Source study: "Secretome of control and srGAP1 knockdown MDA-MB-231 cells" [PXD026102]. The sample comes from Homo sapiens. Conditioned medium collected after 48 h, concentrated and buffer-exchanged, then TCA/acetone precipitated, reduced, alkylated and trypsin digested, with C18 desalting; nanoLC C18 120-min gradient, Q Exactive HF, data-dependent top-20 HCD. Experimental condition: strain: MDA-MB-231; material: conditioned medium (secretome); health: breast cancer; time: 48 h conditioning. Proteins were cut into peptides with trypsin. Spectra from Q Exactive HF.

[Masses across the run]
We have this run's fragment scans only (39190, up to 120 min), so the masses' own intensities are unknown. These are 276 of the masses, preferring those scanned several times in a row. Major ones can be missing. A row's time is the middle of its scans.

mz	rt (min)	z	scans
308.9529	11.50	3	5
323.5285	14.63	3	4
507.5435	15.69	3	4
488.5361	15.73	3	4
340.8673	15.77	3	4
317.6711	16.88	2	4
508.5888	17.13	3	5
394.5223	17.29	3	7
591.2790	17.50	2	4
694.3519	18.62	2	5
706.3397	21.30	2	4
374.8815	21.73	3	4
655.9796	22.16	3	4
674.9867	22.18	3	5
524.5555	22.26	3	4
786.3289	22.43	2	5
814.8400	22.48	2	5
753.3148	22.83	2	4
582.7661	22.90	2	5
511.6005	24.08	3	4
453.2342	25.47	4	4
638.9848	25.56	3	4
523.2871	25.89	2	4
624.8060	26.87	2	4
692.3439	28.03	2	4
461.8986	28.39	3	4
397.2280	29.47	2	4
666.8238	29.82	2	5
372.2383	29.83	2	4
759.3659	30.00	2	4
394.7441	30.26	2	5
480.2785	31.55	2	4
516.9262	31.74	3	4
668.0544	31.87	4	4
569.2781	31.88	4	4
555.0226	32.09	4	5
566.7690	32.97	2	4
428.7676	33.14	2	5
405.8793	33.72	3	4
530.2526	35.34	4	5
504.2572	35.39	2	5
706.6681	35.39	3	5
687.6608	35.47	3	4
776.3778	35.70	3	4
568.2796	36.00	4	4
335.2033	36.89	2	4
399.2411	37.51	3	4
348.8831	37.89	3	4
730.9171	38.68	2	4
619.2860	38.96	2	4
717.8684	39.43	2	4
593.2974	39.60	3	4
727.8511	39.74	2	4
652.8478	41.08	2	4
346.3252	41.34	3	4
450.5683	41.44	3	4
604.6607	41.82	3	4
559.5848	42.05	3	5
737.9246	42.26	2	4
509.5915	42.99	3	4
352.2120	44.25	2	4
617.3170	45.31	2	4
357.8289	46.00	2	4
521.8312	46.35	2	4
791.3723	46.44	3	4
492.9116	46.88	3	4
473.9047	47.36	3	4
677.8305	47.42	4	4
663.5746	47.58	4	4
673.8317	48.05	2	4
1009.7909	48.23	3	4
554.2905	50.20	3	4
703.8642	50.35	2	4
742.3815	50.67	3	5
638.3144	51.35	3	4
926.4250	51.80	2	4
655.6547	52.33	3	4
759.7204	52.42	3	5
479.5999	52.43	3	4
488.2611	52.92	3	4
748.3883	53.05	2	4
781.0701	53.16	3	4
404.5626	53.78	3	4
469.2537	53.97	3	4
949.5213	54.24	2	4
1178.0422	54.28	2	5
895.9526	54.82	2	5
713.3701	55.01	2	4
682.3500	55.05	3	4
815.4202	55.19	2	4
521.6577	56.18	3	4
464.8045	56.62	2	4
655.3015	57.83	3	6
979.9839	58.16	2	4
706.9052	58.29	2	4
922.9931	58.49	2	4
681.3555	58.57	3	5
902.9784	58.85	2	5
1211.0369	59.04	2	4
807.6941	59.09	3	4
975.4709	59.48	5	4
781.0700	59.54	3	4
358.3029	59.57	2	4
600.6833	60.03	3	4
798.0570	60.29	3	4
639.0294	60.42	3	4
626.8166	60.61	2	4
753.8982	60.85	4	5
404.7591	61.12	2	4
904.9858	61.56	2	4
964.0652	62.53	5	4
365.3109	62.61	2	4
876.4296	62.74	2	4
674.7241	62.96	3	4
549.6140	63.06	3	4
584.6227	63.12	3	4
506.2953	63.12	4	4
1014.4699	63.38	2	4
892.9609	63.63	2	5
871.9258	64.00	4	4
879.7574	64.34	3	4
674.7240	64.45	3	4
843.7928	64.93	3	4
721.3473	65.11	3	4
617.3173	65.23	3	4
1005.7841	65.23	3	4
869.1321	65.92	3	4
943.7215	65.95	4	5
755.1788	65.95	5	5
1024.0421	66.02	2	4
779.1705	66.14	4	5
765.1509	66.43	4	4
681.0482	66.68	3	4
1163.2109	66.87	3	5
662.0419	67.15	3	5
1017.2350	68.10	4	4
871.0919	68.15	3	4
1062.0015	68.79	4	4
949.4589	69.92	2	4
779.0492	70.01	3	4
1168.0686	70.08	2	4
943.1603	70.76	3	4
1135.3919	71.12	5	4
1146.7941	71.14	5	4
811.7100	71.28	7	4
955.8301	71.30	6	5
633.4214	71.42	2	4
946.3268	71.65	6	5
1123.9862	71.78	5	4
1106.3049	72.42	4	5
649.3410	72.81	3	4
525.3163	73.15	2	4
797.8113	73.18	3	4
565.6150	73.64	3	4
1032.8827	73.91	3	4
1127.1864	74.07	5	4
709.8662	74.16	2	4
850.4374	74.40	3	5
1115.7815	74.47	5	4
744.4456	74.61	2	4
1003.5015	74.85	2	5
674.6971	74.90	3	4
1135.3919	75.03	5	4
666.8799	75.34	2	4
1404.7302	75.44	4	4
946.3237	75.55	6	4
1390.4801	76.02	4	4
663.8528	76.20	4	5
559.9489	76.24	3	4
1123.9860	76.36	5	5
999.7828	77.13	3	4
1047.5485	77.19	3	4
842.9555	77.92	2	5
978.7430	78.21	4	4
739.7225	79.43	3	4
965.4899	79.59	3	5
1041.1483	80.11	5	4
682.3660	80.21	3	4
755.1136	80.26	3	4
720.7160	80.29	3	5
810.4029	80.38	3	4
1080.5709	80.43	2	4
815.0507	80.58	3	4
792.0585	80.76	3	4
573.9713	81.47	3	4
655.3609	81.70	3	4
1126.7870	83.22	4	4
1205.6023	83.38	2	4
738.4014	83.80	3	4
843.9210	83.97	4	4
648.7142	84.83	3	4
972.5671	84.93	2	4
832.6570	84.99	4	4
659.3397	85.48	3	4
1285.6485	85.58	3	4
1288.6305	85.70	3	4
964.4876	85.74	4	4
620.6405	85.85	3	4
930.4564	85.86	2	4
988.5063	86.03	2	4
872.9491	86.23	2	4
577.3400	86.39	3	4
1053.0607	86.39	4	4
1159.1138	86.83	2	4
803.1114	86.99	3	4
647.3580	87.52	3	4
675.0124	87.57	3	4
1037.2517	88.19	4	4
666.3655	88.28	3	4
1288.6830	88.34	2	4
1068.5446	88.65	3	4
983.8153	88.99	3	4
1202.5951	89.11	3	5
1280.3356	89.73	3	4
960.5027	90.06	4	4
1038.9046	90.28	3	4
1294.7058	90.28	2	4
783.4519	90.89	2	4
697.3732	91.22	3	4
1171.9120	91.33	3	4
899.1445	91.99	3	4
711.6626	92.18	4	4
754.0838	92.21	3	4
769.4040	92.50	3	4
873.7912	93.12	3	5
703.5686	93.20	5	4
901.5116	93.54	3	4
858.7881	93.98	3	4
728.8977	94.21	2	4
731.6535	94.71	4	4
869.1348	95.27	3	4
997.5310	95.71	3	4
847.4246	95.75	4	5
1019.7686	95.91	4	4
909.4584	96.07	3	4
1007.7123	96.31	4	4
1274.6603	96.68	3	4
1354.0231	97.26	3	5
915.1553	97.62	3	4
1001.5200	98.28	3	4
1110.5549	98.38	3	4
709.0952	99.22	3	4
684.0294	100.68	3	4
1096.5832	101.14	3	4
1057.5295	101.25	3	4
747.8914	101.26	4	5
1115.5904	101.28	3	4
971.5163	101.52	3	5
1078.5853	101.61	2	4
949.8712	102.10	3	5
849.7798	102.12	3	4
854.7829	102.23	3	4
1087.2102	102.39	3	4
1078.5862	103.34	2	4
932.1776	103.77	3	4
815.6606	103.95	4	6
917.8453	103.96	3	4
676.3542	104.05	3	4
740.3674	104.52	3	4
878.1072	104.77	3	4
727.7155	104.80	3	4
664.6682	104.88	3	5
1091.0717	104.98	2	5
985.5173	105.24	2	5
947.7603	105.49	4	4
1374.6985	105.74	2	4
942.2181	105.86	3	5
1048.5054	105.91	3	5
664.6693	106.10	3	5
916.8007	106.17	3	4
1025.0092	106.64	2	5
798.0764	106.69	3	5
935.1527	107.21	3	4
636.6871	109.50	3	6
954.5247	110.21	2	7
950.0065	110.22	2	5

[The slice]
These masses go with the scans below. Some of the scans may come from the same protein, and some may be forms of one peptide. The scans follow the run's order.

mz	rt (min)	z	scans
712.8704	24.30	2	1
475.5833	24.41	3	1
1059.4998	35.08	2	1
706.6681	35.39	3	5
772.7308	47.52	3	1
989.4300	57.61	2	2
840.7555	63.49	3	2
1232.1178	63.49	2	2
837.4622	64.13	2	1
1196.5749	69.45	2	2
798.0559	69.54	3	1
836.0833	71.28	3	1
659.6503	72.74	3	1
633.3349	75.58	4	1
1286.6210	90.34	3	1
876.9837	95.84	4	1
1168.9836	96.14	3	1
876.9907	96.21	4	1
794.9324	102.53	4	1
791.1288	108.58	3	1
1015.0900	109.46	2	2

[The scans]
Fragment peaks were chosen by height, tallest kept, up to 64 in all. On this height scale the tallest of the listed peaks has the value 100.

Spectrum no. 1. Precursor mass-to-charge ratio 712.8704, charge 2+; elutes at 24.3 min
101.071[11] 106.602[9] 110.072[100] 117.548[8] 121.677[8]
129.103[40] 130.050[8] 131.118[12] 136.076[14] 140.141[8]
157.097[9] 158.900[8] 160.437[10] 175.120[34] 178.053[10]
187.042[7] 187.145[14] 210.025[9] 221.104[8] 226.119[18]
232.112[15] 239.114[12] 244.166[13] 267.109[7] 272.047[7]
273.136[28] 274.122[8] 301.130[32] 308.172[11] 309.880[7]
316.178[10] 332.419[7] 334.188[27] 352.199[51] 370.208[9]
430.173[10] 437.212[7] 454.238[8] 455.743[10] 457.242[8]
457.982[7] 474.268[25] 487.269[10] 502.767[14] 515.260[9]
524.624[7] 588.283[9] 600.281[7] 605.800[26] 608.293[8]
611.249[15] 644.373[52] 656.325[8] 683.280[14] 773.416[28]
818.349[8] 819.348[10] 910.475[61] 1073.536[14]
Identified fragments:
imm H: 110.07
imm Y: 136.08
y1: 175.12
a2: 187.15
int. TH-H2O: 221.10
int. TH: 239.11
int. HE: 267.11
int. HY-CO: 273.14
int. HY: 301.13
b3-H2O: 334.19
b3: 352.20
int. YHE: 430.17
int. HEGL: 437.21
y8^2: 455.74
y4-NH3: 457.24
y4: 474.27
a4: 487.27
b4: 515.26
y10^2: 605.80
y6: 644.37
y11^2: 656.33
y7: 773.42
y8: 910.48
y9: 1073.54
Peptide: LTHYHEGLPTTR
Probability: 0.99
Close rivals: n/a

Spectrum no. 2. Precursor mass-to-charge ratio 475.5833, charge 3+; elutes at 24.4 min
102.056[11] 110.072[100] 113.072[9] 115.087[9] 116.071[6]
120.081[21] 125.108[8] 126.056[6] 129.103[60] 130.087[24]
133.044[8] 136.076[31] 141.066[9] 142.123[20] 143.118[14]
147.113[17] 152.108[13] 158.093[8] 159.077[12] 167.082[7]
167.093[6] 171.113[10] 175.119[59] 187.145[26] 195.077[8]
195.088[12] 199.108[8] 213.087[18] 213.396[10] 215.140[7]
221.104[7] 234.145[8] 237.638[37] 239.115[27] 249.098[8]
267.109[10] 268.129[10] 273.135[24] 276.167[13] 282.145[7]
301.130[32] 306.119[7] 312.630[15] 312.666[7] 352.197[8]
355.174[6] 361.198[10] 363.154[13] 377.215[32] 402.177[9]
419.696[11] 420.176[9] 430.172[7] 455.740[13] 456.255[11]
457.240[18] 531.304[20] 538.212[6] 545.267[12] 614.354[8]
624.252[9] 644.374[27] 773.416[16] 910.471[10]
Same neutral mass as scan 1, in a different charge state and at about the same time. The peaks in common include that scan's b3, y1, y6, y7, y8 and y8^2.
Identified fragments:
imm E: 102.06
imm H: 110.07
imm Y: 136.08
int. GL-CO: 143.12
y1-NH3: 158.09
int. GL: 171.11
y1: 175.12
a2: 187.15
int. PT: 199.11
b2: 215.14
int. TH-H2O: 221.10
y4^2: 237.64
int. TH: 239.12
int. HE-H2O: 249.10
int. HE: 267.11
int. HY-CO: 273.14
y2: 276.17
int. HY: 301.13
b3: 352.20
y3: 377.22
int. THY: 402.18
b7^2: 419.70
int. YHE: 430.17
y8^2: 455.74
y4-H2O: 456.26
y4-NH3: 457.24
y6: 644.37
y7: 773.42
y8: 910.47
Peptide: LTHYHEGLPTTR
Probability: 0.99
Close rivals: n/a

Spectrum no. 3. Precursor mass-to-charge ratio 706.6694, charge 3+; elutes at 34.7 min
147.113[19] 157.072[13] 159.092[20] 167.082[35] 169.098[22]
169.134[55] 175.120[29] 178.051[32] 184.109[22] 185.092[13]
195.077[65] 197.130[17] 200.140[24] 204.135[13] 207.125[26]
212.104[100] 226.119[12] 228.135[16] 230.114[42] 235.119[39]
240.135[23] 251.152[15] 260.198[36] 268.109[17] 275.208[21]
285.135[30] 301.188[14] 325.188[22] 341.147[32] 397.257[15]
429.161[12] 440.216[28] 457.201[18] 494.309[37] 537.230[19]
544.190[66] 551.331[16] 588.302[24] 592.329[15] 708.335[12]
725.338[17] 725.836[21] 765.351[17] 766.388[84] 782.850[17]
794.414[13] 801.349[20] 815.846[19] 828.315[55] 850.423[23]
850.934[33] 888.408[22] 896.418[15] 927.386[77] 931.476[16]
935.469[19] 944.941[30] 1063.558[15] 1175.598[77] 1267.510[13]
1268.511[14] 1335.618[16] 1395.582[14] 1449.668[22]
Identified fragments:
y1: 147.11
b2-H2O: 212.10
b2: 230.11
y2: 260.20
int. PNL: 325.19
y3: 397.26
int. PNLD: 440.22
int. NLDN: 457.20
y4: 494.31
y9^2: 588.30
y11^2: 725.34
y11^2 13C: 725.84
b7-H2O: 765.35
y12^2: 782.85
y6: 794.41
y14^2: 896.42
y7: 931.48
y15^2: 944.94
y9: 1175.60
y10: 1335.62
y11: 1449.67
Peptide: TQPNLDNC(cam)PFHD(cam)QPHLK
Probability: 0.60
Close rivals: TQPNLDNC(cam)PFH(cam)DQPHLK, probability 0.10; TQPNLDNC(cam)PFHDQPH(cam)LK, probability 0.05

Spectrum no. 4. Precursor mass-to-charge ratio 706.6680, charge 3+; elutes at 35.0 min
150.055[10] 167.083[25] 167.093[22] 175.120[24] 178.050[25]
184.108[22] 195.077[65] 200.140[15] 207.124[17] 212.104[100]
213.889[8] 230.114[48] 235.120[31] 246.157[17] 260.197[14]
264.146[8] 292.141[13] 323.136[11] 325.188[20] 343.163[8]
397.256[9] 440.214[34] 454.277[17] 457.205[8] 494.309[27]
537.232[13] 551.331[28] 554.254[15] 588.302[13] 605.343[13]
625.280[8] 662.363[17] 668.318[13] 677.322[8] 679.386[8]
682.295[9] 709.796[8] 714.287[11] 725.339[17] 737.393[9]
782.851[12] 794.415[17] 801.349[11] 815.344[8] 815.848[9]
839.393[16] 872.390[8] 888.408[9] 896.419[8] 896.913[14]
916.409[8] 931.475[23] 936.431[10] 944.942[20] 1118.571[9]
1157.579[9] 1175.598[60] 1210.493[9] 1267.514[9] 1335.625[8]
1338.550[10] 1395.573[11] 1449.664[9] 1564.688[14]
Identified fragments:
b2-H2O: 212.10
b2: 230.11
y2: 260.20
int. PH(cam)-CO: 264.15
int. PH(cam): 292.14
int. PNL: 325.19
int. NLD: 343.16
int. PNLD: 440.21
y3: 454.28
int. NLDN: 457.21
y4: 551.33
int. PNLDN: 554.25
y9^2: 588.30
y5-NH3: 662.36
y10^2: 668.32
y5: 679.39
int. PNLDNC(cam): 714.29
y11^2: 725.34
y12^2: 782.85
y6: 794.42
y13^2: 839.39
y14^2: 896.42
y14^2 13C: 896.91
y7: 931.48
y15-NH3^2: 936.43
y15^2: 944.94
y9-H2O: 1157.58
y9: 1175.60
y10: 1335.63
y11: 1449.66
y12: 1564.69
Peptide: TQPNLDNC(cam)PFHDQPH(cam)LK
Probability: 0.65
Close rivals: n/a

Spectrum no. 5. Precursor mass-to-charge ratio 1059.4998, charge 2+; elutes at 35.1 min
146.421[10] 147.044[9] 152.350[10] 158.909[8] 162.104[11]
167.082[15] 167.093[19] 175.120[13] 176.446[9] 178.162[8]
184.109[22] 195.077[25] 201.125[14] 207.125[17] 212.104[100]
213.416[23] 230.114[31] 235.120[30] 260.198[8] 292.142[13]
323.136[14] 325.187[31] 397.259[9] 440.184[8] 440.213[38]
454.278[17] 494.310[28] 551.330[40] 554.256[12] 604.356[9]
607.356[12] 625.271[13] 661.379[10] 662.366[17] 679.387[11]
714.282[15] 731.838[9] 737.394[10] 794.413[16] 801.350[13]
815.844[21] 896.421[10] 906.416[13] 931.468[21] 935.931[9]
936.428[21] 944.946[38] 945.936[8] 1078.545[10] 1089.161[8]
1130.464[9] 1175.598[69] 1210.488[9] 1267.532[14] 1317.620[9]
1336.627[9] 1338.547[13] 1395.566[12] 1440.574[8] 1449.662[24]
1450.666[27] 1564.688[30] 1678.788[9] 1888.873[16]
Identified fragments:
b2-H2O: 212.10
b2: 230.11
y2: 260.20
int. PH(cam): 292.14
int. PNL: 325.19
int. PNLD: 440.21
y3: 454.28
y4: 551.33
int. PNLDN: 554.26
int. PFHDQ: 625.27
y5-NH3: 662.37
y5: 679.39
y6: 794.41
y14^2: 896.42
y7: 931.47
y15-H2O^2: 935.93
y15-NH3^2: 936.43
y15^2: 944.95
y8: 1078.55
y9: 1175.60
y10-H2O: 1317.62
y11: 1449.66
y11 13C: 1450.67
y12: 1564.69
y15: 1888.87
Peptide: TQPNLDNC(cam)PFHDQPH(cam)LK
Probability: 0.75
Close rivals: n/a

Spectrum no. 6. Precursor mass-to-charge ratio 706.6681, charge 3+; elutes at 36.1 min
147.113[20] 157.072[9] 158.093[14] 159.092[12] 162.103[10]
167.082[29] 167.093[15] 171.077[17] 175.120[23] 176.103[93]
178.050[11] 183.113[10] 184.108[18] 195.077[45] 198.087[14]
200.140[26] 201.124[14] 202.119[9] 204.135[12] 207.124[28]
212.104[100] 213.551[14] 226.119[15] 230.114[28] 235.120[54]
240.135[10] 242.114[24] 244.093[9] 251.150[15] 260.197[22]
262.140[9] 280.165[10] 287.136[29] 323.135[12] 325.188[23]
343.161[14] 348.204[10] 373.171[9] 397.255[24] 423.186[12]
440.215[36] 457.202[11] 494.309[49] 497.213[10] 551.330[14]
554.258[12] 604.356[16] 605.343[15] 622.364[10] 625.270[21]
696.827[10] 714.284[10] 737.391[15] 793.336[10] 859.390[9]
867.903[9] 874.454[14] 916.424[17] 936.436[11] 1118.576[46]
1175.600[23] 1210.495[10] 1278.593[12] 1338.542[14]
Identified fragments: none
Peptide: not identified

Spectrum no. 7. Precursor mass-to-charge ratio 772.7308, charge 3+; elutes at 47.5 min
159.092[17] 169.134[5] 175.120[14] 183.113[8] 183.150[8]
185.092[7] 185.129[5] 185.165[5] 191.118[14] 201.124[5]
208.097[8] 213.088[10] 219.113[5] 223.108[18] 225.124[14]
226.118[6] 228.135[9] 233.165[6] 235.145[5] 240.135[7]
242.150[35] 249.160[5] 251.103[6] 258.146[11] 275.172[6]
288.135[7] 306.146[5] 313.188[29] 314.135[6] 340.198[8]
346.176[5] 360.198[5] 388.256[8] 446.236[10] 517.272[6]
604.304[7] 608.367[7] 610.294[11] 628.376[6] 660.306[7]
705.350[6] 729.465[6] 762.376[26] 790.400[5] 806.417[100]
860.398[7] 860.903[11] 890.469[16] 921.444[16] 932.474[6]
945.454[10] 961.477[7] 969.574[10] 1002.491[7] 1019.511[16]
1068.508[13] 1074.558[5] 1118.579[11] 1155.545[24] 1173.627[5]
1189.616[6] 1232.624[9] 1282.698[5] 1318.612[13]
Identified fragments:
imm W: 159.09
b2-NH3: 225.12
int. GLG: 228.14
b2: 242.15
y2-NH3: 258.15
y2: 275.17
b3: 313.19
y5: 446.24
y6: 517.27
y7: 604.30
y8: 705.35
y9: 762.38
y17^2: 860.40
y17^2 13C: 860.90
y10: 890.47
y19^2: 945.45
y11-NH3: 1002.49
y11: 1019.51
y12: 1118.58
y13: 1232.62
Peptide: IQALGLGEDWNVEKGTSAGGGQK at M+1
Probability: 0.99
Close rivals: n/a

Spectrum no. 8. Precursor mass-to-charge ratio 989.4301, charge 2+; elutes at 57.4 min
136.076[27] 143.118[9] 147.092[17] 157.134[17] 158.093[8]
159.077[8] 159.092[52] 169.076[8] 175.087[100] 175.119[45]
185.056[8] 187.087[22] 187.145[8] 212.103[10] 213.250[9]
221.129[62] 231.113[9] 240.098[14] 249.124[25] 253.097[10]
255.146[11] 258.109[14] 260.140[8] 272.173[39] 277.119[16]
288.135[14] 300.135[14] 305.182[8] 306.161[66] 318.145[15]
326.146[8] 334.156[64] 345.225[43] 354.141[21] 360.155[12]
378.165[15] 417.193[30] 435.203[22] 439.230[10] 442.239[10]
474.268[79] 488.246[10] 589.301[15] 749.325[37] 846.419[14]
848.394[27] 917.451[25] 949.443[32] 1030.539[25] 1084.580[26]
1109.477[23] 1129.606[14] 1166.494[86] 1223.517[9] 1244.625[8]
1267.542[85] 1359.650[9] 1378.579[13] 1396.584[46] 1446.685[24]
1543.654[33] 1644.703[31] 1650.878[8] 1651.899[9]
Identified fragments:
y1-NH3: 158.09
int. TG: 159.08
imm W: 159.09
y1: 175.12
int. TF-CO: 221.13
int. TF-H2O: 231.11
int. TF: 249.12
int. WT-CO: 260.14
int. FE: 277.12
int. WT: 288.14
a2: 306.16
b2: 334.16
y3: 345.23
int. TFE-H2O: 360.16
int. TFE: 378.17
b3-H2O: 417.19
b3: 435.20
y4: 474.27
y6: 749.33
y7: 848.39
y8: 949.44
y9: 1109.48
y10: 1166.49
y11: 1267.54
y12-H2O: 1378.58
y12: 1396.58
y13: 1543.65
y14: 1644.70
Peptide: FWTFETGC(cam)TVC(cam)DEGLR
Probability: 0.99
Close rivals: n/a

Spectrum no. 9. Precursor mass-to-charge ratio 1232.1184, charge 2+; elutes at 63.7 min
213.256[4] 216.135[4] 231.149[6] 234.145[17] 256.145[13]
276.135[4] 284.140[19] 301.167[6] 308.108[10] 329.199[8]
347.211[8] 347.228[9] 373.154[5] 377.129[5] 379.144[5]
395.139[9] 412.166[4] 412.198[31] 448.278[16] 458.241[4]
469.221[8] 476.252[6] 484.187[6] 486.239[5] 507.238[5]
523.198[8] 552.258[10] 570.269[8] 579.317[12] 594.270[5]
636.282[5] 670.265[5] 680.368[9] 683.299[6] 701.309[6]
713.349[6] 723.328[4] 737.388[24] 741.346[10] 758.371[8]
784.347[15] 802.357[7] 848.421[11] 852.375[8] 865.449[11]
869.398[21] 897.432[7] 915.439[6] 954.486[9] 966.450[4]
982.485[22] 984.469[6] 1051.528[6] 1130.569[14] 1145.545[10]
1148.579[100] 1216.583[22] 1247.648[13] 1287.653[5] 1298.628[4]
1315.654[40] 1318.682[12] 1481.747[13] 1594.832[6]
Identified fragments:
y2-H2O: 216.14
y2: 234.15
int. PW-CO: 256.15
int. FQ: 276.14
int. PW: 284.14
int. FC(cam): 308.11
b3-H2O: 329.20
b3: 347.21
y3: 347.23
int. FC(cam)S-H2O: 377.13
int. AFC(cam): 379.14
int. FC(cam)S: 395.14
int. PWQ: 412.20
y4: 448.28
int. PWQG: 469.22
int. SFQI: 476.25
b4: 507.24
int. C(cam)SFQ: 523.20
int. PWQGT: 570.27
y5: 579.32
b5: 594.27
y6: 680.37
int. PWQGTM: 701.31
a6: 713.35
b6-H2O: 723.33
y7: 737.39
b6: 741.35
y8-NH3: 848.42
b7-NH3: 852.38
y8: 865.45
b7: 869.40
a8: 954.49
b8: 982.49
y9: 1051.53
y10-H2O: 1130.57
b9: 1145.55
y10: 1148.58
b10: 1216.58
y11: 1247.65
a11: 1287.65
b11-NH3: 1298.63
b11: 1315.65
y12: 1318.68
y13: 1481.75
y14: 1594.83
Peptide: KAFC(cam)SFQIYAVPWQGTMTLSK
Probability: 0.99
Close rivals: n/a

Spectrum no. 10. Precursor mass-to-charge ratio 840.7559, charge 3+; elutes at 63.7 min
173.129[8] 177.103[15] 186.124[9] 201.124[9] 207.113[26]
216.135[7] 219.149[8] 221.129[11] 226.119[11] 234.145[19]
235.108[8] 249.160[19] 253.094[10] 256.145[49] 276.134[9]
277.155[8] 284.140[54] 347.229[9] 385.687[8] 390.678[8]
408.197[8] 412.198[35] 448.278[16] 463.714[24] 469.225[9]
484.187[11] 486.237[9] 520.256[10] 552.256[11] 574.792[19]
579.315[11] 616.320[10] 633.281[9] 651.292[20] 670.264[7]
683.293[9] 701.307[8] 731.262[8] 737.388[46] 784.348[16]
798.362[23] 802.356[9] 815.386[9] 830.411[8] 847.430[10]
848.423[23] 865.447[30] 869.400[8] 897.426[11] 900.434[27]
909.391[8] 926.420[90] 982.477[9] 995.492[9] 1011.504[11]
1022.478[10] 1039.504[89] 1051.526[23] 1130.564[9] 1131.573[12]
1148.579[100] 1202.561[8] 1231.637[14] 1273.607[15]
Relative to scan 9, this peptide measures about 57.02 Da heavier. Recurring here: scan 9's y2, y3, y4, y5, y7, y8, y9 and y10. Moved by the same mass: that scan's b5 to 651.29, b6 to 798.36, b7 to 926.42, b8 to 1039.50, b9 to 1202.56.
Identified fragments:
int. LS-CO: 173.13
b1: 186.12
int. LS: 201.12
int. SF-CO: 207.11
y2-H2O: 216.14
y2: 234.15
int. SF: 235.11
int. IY-CO: 249.16
int. PW-CO: 256.15
int. FQ: 276.13
int. IY: 277.16
int. PW: 284.14
y3: 347.23
b6-H2O^2: 390.68
int. PWQ: 412.20
y4: 448.28
b7^2: 463.71
b8^2: 520.26
y10^2: 574.79
y5: 579.32
b5-H2O: 633.28
b5: 651.29
int. PWQGTM: 701.31
y7: 737.39
b6: 798.36
y8-H2O: 847.43
y8-NH3: 848.42
y8: 865.45
b7-NH3: 909.39
b7: 926.42
a8: 1011.50
b8-NH3: 1022.48
b8: 1039.50
y9: 1051.53
y10-H2O: 1130.56
y10-H2O 13C: 1131.57
y10: 1148.58
b9: 1202.56
b10: 1273.61
Peptide: (cam)-KAFC(cam)SFQIYAVPWQGTMTLSK
Probability: 0.60
Close rivals: K(cam)AFC(cam)SFQIYAVPWQGTMTLSK, probability 0.30

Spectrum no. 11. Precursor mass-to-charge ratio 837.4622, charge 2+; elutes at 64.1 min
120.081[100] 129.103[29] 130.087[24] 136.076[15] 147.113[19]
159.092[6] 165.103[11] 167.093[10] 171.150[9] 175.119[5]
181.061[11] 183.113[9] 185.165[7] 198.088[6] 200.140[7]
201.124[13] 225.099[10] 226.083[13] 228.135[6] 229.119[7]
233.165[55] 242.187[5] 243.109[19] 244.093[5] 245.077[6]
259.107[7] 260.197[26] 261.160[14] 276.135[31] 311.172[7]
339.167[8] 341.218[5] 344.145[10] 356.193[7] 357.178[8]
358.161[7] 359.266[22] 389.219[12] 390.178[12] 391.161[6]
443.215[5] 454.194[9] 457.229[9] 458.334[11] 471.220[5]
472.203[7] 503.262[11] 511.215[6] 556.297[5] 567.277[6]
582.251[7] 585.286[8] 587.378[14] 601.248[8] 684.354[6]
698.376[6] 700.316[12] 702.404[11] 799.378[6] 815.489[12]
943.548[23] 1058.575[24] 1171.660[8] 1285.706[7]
Identified fragments:
imm F: 120.08
y1-H2O: 129.10
y1-NH3: 130.09
y1: 147.11
int. NL-CO: 200.14
int. LD-CO: 201.12
int. NL: 228.14
int. LD: 229.12
a2: 233.17
y2-H2O: 242.19
int. QN: 243.11
int. DGA: 244.09
int. DE: 245.08
y2: 260.20
b2: 261.16
int. FQ: 276.14
int. DEV: 344.15
int. QNL: 356.19
int. LDGA: 357.18
int. LDE: 358.16
y3: 359.27
b3: 389.22
int. FQN: 390.18
int. DEVV: 443.22
int. LDEV: 457.23
y4: 458.33
int. QNLD: 471.22
b4: 503.26
y5: 587.38
y13-H2O^2: 698.38
y6: 702.40
y7: 815.49
y9: 943.55
y10: 1058.58
y11: 1171.66
y12: 1285.71
Peptide: IFQNLDGALDEVVLK
Probability: 0.99
Close rivals: n/a

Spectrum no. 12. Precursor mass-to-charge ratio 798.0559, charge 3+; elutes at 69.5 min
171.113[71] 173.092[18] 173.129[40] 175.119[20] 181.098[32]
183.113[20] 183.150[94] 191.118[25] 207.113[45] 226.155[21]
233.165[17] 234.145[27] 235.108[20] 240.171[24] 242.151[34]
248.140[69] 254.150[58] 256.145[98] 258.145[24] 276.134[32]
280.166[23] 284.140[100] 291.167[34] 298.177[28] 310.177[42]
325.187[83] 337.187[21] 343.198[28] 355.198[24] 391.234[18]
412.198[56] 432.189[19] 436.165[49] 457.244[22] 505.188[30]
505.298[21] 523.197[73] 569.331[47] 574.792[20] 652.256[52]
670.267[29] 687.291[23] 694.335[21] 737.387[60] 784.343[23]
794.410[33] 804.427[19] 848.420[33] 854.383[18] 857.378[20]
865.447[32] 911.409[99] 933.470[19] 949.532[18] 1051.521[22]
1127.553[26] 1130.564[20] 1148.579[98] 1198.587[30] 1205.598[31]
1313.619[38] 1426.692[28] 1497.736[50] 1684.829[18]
Compared with scan 9, the neutral mass is about 71.08 Da lighter. Recurring here: scan 9's y2, y7, y8, y9 and y10. Shifted by that mass: scan 9's b3 to 276.13 (b2 here), b4 to 436.17 (b3 here), b5 to 523.20 (b4 here), b6 to 670.27 (b5 here), b8 to 911.41 (b7 here).
Identified fragments:
y2: 234.15
a2: 248.14
b2: 276.13
int. PWQ: 412.20
b3: 436.17
b4-H2O: 505.19
b4: 523.20
y10^2: 574.79
b5-H2O: 652.26
b5: 670.27
y7: 737.39
y8-NH3: 848.42
y8: 865.45
b7: 911.41
y9: 1051.52
y10-H2O: 1130.56
y10: 1148.58
Peptide: (cam)-AFC(cam)SFQIYAVPWQGTMTLSK
Probability: 0.75
Close rivals: n/a

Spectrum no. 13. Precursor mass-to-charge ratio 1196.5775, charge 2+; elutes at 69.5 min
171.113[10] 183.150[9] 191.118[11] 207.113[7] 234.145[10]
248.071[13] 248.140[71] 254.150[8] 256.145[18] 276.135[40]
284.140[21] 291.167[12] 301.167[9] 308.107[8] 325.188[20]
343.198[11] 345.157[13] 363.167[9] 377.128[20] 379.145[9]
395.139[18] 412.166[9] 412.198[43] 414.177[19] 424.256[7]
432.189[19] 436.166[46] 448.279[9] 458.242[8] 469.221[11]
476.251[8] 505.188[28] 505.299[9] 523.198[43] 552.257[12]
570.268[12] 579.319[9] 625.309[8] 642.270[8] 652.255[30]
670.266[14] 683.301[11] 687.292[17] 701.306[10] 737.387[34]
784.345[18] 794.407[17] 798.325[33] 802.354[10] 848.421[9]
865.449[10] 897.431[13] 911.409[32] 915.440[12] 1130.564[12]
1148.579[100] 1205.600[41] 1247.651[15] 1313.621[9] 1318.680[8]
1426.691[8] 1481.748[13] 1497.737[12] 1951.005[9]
Compared with scan 9, the neutral mass is about 71.08 Da lighter. The peaks in common include scan 9's y4, y5, y7, y8, y10, y11, y12 and y13. Shifted by that mass: that scan's b3 to 276.14 (b2 here), b4 to 436.17 (b3 here), b5 to 523.20 (b4 here), b6 to 670.27 (b5 here), b7 to 798.33 (b6 here).
Identified fragments:
int. AV: 171.11
y2: 234.15
int. C(cam)S: 248.07
a2: 248.14
int. PW-CO: 256.15
b2: 276.14
int. PW: 284.14
int. FC(cam): 308.11
int. SFQ-H2O: 345.16
int. SFQ: 363.17
int. FC(cam)S-H2O: 377.13
int. FC(cam)S: 395.14
int. PWQ: 412.20
b3: 436.17
y4: 448.28
int. PWQG: 469.22
int. SFQI: 476.25
b4-H2O: 505.19
b4: 523.20
int. PWQGT: 570.27
y5: 579.32
a5: 642.27
b5-H2O: 652.26
b5: 670.27
int. PWQGTM: 701.31
y7: 737.39
b6: 798.33
y8-NH3: 848.42
y8: 865.45
b7: 911.41
y10-H2O: 1130.56
y10: 1148.58
y11: 1247.65
y12: 1318.68
y13: 1481.75
Peptide: (cam)-AFC(cam)SFQIYAVPWQGTMTLSK
Probability: 0.75
Close rivals: n/a

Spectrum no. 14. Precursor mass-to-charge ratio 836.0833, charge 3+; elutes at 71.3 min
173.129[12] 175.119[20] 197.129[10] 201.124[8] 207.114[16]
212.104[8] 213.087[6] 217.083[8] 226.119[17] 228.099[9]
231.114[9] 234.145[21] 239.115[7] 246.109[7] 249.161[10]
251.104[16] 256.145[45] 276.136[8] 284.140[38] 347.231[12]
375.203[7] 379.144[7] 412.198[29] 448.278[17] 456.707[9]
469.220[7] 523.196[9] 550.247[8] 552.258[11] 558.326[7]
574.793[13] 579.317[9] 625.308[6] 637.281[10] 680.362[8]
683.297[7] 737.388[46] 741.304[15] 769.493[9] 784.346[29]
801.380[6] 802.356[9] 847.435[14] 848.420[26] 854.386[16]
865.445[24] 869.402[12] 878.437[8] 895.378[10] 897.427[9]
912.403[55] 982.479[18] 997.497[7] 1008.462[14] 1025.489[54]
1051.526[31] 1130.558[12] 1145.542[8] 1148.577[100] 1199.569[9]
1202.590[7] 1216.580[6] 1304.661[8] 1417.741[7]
Against scan 9, this peptide measures about 43.01 Da heavier. Shared peaks include scan 9's y3, y4, y5, y6, y7, y8, y9 and y10. Shifted by that mass: scan 9's b4 to 550.25, b5 to 637.28, b6 to 784.35, b7 to 912.40, b8 to 1025.49.
Identified fragments:
int. LS-CO: 173.13
int. VP: 197.13
int. LS: 201.12
b2-NH3: 226.12
y2: 234.15
int. PW-CO: 256.15
int. FQ: 276.14
int. PW: 284.14
y3: 347.23
int. AFC(cam): 379.14
int. PWQ: 412.20
y4: 448.28
b7^2: 456.71
int. PWQG: 469.22
int. C(cam)SFQ: 523.20
b4: 550.25
y10^2: 574.79
y5: 579.32
b5: 637.28
y6: 680.36
y7: 737.39
b6: 784.35
y8-H2O: 847.44
y8-NH3: 848.42
y8: 865.45
b7-NH3: 895.38
b7: 912.40
a8: 997.50
b8-NH3: 1008.46
b8: 1025.49
y9: 1051.53
y10-H2O: 1130.56
y10: 1148.58
Peptide: (carb)-KAFC(cam)SFQIYAVPWQGTMTLSK
Probability: 0.90
Close rivals: n/a

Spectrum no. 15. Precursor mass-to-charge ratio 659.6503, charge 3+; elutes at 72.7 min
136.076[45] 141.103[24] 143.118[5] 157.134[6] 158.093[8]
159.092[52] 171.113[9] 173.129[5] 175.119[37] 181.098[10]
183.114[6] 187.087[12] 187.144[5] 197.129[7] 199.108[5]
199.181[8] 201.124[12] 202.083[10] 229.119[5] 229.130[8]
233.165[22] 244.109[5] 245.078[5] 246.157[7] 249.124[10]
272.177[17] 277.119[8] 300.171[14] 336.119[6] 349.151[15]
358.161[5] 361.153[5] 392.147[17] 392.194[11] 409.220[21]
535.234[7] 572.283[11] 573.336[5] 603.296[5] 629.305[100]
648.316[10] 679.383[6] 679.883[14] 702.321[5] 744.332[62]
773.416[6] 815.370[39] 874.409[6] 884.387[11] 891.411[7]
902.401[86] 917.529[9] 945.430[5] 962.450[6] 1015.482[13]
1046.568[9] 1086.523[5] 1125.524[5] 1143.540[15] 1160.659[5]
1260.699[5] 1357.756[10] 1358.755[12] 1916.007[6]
Identified fragments:
imm Y: 136.08
y1-NH3: 158.09
imm W: 159.09
int. LS-CO: 173.13
y1: 175.12
int. LS-H2O: 183.11
int. LS: 201.12
int. SN: 202.08
y2-NH3: 229.13
int. WG: 244.11
y2: 246.16
a2: 272.18
b2: 300.17
int. DGY: 336.12
int. SNF: 349.15
y3-NH3: 392.19
y3: 409.22
int. WSNF: 535.23
y4: 572.28
y5: 629.31
b5: 648.32
y6: 744.33
y7: 815.37
y8-H2O: 884.39
b7: 891.41
y8: 902.40
b8-NH3: 945.43
b8: 962.45
y9: 1015.48
y10: 1086.52
y11-H2O: 1125.52
y11: 1143.54
Peptide: LWSNFWGALSADGYYAR
Probability: 0.99
Close rivals: n/a

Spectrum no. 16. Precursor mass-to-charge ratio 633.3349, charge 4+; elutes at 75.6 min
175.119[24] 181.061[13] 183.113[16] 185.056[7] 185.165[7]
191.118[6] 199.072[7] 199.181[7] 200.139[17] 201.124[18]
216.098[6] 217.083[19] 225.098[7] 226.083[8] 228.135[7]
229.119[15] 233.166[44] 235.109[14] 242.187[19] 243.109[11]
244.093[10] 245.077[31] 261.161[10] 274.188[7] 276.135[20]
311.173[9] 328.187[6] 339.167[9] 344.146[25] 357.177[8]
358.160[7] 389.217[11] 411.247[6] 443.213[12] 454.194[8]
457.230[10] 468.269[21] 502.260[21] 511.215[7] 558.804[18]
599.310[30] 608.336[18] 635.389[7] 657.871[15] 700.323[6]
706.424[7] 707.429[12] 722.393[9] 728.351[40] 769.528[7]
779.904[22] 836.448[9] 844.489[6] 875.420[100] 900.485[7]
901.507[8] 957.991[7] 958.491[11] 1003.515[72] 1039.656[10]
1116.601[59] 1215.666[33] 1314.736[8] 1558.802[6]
Against scan 11, the neutral mass is about 856.40 Da heavier. Shared peaks include scan 11's b2 and b3. Shifted by that mass: that scan's y1 to 1003.52 (y8 here), y2 to 1116.60 (y9 here), y3 to 1215.67 (y10 here), y4 to 1314.74 (y11 here), y6 to 1558.80 (y13 here).
Identified fragments:
y1: 175.12
int. NL-CO: 200.14
int. LD-CO: 201.12
int. DE-CO: 217.08
int. NL: 228.14
int. LD: 229.12
a2: 233.17
int. LK: 242.19
int. QN: 243.11
int. DGA: 244.09
int. DE: 245.08
b2: 261.16
y2: 274.19
int. FQ: 276.14
int. EVV: 328.19
int. DEV: 344.15
int. LDGA: 357.18
int. LDE: 358.16
b3: 389.22
y3: 411.25
int. DEVV: 443.21
int. LDEV: 457.23
y4: 468.27
y8^2: 502.26
y9^2: 558.80
y5: 599.31
y10^2: 608.34
y11^2: 657.87
y12^2: 722.39
y6: 728.35
y13^2: 779.90
y14^2: 836.45
y7: 875.42
y16^2: 900.49
y17^2: 957.99
y17^2 13C: 958.49
y8: 1003.52
y9: 1116.60
y10: 1215.67
y11: 1314.74
y13: 1558.80
Peptide: IFQNLDGALDEVVLKFEMGHVR
Probability: 0.99
Close rivals: n/a

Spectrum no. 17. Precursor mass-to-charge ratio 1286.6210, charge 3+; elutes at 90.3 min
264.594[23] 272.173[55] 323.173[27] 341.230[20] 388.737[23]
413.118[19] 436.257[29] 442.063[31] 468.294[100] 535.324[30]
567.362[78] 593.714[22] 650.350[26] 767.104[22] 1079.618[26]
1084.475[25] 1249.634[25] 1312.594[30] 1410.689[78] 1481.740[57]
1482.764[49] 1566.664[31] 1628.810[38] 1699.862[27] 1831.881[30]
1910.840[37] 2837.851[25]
Identified fragments:
y2: 272.17
y4: 468.29
y5: 567.36
y10: 1079.62
b10: 1084.48
b14: 1410.69
y14: 1481.74
y15: 1628.81
y16: 1699.86
Peptide: LLC(cam)SGHDVSDGGLVTC(cam)LLEMAFAGNC(cam)GLQVDVPVPR at M+1
Probability: 0.85
Close rivals: n/a

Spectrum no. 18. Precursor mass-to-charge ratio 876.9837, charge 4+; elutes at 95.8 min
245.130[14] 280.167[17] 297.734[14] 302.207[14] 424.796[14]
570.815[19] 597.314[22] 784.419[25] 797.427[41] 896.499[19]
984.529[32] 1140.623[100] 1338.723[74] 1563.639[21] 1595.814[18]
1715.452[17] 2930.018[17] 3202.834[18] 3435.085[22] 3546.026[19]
Identified fragments:
int. PF: 245.13
y9^2: 570.82
y4: 597.31
y6: 797.43
y7: 896.50
b10: 984.53
y9: 1140.62
y11: 1338.72
y13: 1595.81
Peptide: SLKGIGDEALPTVLVGVFIEQPTPFVSLFFQR
Probability: 0.60
Close rivals: n/a

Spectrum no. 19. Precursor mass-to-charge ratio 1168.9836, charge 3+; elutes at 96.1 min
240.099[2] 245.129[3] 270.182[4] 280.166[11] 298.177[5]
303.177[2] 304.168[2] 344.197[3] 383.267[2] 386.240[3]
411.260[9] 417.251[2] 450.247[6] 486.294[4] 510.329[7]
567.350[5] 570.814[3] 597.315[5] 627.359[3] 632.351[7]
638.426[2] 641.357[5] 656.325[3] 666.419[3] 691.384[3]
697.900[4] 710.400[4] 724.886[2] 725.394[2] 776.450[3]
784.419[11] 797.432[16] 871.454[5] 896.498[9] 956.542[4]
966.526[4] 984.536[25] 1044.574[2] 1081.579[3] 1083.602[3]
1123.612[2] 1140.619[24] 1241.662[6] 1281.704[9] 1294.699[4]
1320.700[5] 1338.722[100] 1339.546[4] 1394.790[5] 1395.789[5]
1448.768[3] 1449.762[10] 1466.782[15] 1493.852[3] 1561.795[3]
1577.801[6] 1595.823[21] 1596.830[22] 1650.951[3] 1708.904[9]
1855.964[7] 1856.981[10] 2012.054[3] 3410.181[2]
Identified fragments:
int. PF: 245.13
int. LVG: 270.18
int. PTV-H2O: 280.17
int. PTV: 298.18
y2: 303.18
int. GVF: 304.17
int. PFV: 344.20
b4: 386.24
int. LPTV: 411.26
int. GVFI: 417.25
y3: 450.25
int. PTVLV: 510.33
int. PTVLVG: 567.35
y9^2: 570.81
y4: 597.32
b13-H2O^2: 632.35
b13^2: 641.36
int. PFVSLF: 691.38
b14^2: 697.90
y5: 710.40
y12-H2O^2: 724.89
y12-H2O^2 13C: 725.39
y6: 797.43
b9: 871.45
y7: 896.50
a10: 956.54
b10-H2O: 966.53
b10: 984.54
b11: 1081.58
y9: 1140.62
y10: 1241.66
b13: 1281.70
y11-H2O: 1320.70
y11: 1338.72
b14: 1394.79
b14 13C: 1395.79
y12-H2O: 1448.77
y12-NH3: 1449.76
y12: 1466.78
b15: 1493.85
y13-H2O: 1577.80
y13: 1595.82
y13 13C: 1596.83
y14: 1708.90
y15: 1855.96
y15 13C: 1856.98
y17: 2012.05
Peptide: SLKGIGDEALPTVLVGVFIEQPTPFVSLFFQR
Probability: 0.99
Close rivals: n/a

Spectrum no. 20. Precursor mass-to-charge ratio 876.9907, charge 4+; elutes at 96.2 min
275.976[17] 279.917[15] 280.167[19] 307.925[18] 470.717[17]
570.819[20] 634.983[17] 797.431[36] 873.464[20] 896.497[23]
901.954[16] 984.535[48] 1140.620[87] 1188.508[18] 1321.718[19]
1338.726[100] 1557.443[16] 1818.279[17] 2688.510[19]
Same neutral mass as scan 19, in a different charge state and at about the same time. The peaks in common include that scan's b10, y6, y7, y9, y9^2 and y11.
Identified fragments:
y9^2: 570.82
y6: 797.43
y7: 896.50
b10: 984.54
y9: 1140.62
y11: 1338.73
Peptide: SLKGIGDEALPTVLVGVFIEQPTPFVSLFFQR
Probability: 0.60
Close rivals: n/a

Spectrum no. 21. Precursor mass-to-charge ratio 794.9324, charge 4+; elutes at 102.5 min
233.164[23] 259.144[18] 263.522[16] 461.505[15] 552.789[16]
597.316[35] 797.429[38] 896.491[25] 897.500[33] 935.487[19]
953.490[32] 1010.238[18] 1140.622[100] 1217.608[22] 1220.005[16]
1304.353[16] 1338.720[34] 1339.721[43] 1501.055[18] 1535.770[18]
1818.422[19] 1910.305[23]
Against scan 19, the neutral mass is about 328.23 Da lighter. The peaks in common include that scan's y4, y6, y7, y9 and y11. Shifted by that mass: scan 19's b13 to 953.49 (b10 here).
Identified fragments:
y4: 597.32
y6: 797.43
y7: 896.49
b10-H2O: 935.49
b10: 953.49
y9: 1140.62
y11: 1338.72
y11 13C: 1339.72
Peptide: GIGDEALPTVLVGVFIEQPTPFVSLFFQR
Probability: 0.60
Close rivals: n/a

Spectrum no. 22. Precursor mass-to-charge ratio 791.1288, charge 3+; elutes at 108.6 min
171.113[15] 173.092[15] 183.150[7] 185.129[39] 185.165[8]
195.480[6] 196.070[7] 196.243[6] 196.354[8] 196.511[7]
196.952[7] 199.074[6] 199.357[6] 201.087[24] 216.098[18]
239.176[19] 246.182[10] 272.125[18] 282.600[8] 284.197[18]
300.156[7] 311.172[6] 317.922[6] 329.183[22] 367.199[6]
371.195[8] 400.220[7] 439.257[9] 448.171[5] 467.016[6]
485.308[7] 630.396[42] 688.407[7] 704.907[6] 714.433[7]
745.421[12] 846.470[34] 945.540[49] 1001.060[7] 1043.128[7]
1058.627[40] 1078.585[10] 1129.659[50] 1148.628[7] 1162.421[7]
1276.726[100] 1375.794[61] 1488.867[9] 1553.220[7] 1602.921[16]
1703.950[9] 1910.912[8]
Identified fragments:
int. AV: 171.11
int. AE-CO: 173.09
b2: 185.13
int. AE: 201.09
int. TN: 216.10
y2: 246.18
int. AEA: 272.13
b3: 284.20
int. VAE: 300.16
int. LTN-H2O: 311.17
int. LTN: 329.18
int. AVAE: 371.20
int. ALTN: 400.22
y5: 630.40
y12^2: 688.41
y6: 745.42
y7: 846.47
y8: 945.54
y9: 1058.63
y10: 1129.66
y11: 1276.73
y12: 1375.79
y13: 1488.87
y14: 1602.92
Peptide: LAVAEALTNLVFALVTDLRDVK
Probability: 0.99
Close rivals: n/a

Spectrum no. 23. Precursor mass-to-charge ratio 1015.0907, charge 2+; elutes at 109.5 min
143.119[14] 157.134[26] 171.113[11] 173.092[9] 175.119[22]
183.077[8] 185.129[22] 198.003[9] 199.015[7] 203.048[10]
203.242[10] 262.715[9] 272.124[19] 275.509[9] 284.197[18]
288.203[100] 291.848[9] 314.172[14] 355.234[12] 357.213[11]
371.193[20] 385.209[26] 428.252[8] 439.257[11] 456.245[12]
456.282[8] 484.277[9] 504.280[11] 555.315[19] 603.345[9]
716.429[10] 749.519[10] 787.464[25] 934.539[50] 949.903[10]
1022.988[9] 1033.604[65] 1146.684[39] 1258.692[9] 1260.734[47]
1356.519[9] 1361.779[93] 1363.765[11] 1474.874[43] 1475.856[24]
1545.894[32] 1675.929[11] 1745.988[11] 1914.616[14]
Compared with scan 22, this peptide measures about 342.20 Da lighter. Shared peaks include that scan's b2 and b3. Shifted by that mass: that scan's y5 to 288.20 (y2 here), y7 to 504.28 (y4 here), y8 to 603.35 (y5 here), y9 to 716.43 (y6 here), y10 to 787.46 (y7 here).
Identified fragments:
int. AV-CO: 143.12
a2: 157.13
int. AV: 171.11
y1: 175.12
b2: 185.13
int. AEA: 272.12
b3: 284.20
y2: 288.20
int. EAL: 314.17
b4: 355.23
int. AVAE: 371.19
int. AEAL: 385.21
int. TNLV: 428.25
a5: 456.28
b5: 484.28
y4: 504.28
b6: 555.32
y5: 603.35
y6: 716.43
y7: 787.46
y8: 934.54
y9: 1033.60
y10: 1146.68
y11: 1260.73
y12: 1361.78
y13: 1474.87
y14: 1545.89
y16: 1745.99
Peptide: LAVAEALTNLVFALVTDLR
Probability: 0.99
Close rivals: n/a

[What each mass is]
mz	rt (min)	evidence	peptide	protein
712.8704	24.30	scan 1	LTHYHEGLPTTR	PLOD1
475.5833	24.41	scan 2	LTHYHEGLPTTR	PLOD1
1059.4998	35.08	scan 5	TQPNLDNC(cam)PFHDQPH(cam)LK (uncertain)	CST3, if the peptide is right
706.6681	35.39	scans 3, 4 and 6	TQPNLDNC(cam)PFHDQPH(cam)LK (uncertain)	CST3, if the peptide is right
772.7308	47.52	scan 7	IQALGLGEDWNVEKGTSAGGGQK at M+1	PLOD1
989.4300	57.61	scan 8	FWTFETGC(cam)TVC(cam)DEGLR	PLOD1
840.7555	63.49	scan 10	(cam)-KAFC(cam)SFQIYAVPWQGTMTLSK (site uncertain)	CST3
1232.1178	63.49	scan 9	KAFC(cam)SFQIYAVPWQGTMTLSK	CST3
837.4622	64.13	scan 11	IFQNLDGALDEVVLK	PLOD1
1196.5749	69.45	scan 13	(cam)-AFC(cam)SFQIYAVPWQGTMTLSK (uncertain)	CST3, if the peptide is right
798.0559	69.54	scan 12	(cam)-AFC(cam)SFQIYAVPWQGTMTLSK (uncertain)	CST3, if the peptide is right
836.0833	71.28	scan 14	(carb)-KAFC(cam)SFQIYAVPWQGTMTLSK	CST3
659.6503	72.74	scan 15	LWSNFWGALSADGYYAR	PLOD1
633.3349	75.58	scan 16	IFQNLDGALDEVVLKFEMGHVR	PLOD1
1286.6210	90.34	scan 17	LLC(cam)SGHDVSDGGLVTC(cam)LLEMAFAGNC(cam)GLQVDVPVPR at M+1	PFAS
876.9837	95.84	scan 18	SLKGIGDEALPTVLVGVFIEQPTPFVSLFFQR (uncertain)	PLOD1, if the peptide is right
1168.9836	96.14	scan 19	SLKGIGDEALPTVLVGVFIEQPTPFVSLFFQR	PLOD1
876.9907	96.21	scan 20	SLKGIGDEALPTVLVGVFIEQPTPFVSLFFQR (uncertain)	PLOD1, if the peptide is right
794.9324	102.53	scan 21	GIGDEALPTVLVGVFIEQPTPFVSLFFQR (uncertain)	PLOD1, if the peptide is right
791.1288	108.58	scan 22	LAVAEALTNLVFALVTDLRDVK	PFAS
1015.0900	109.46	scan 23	LAVAEALTNLVFALVTDLR	PFAS

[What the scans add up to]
- Scans 1, 2, 7, 8, 11, 15, 16 and 19: 7 peptides of Procollagen-lysine,2-oxoglutarate 5-dioxygenase 1 (PLOD1, Q02809). These scans cover residues 55-77, 206-227, 260-307, 414-430 and 704-715 of its 727 residues. Scans 18, 20 and 21 may belong here too.
- Scans 17, 22 and 23: 3 peptides of Phosphoribosylformylglycinamidine synthase (PFAS, O15067). These scans cover residues 742-763 and 903-938 of its 1338 residues.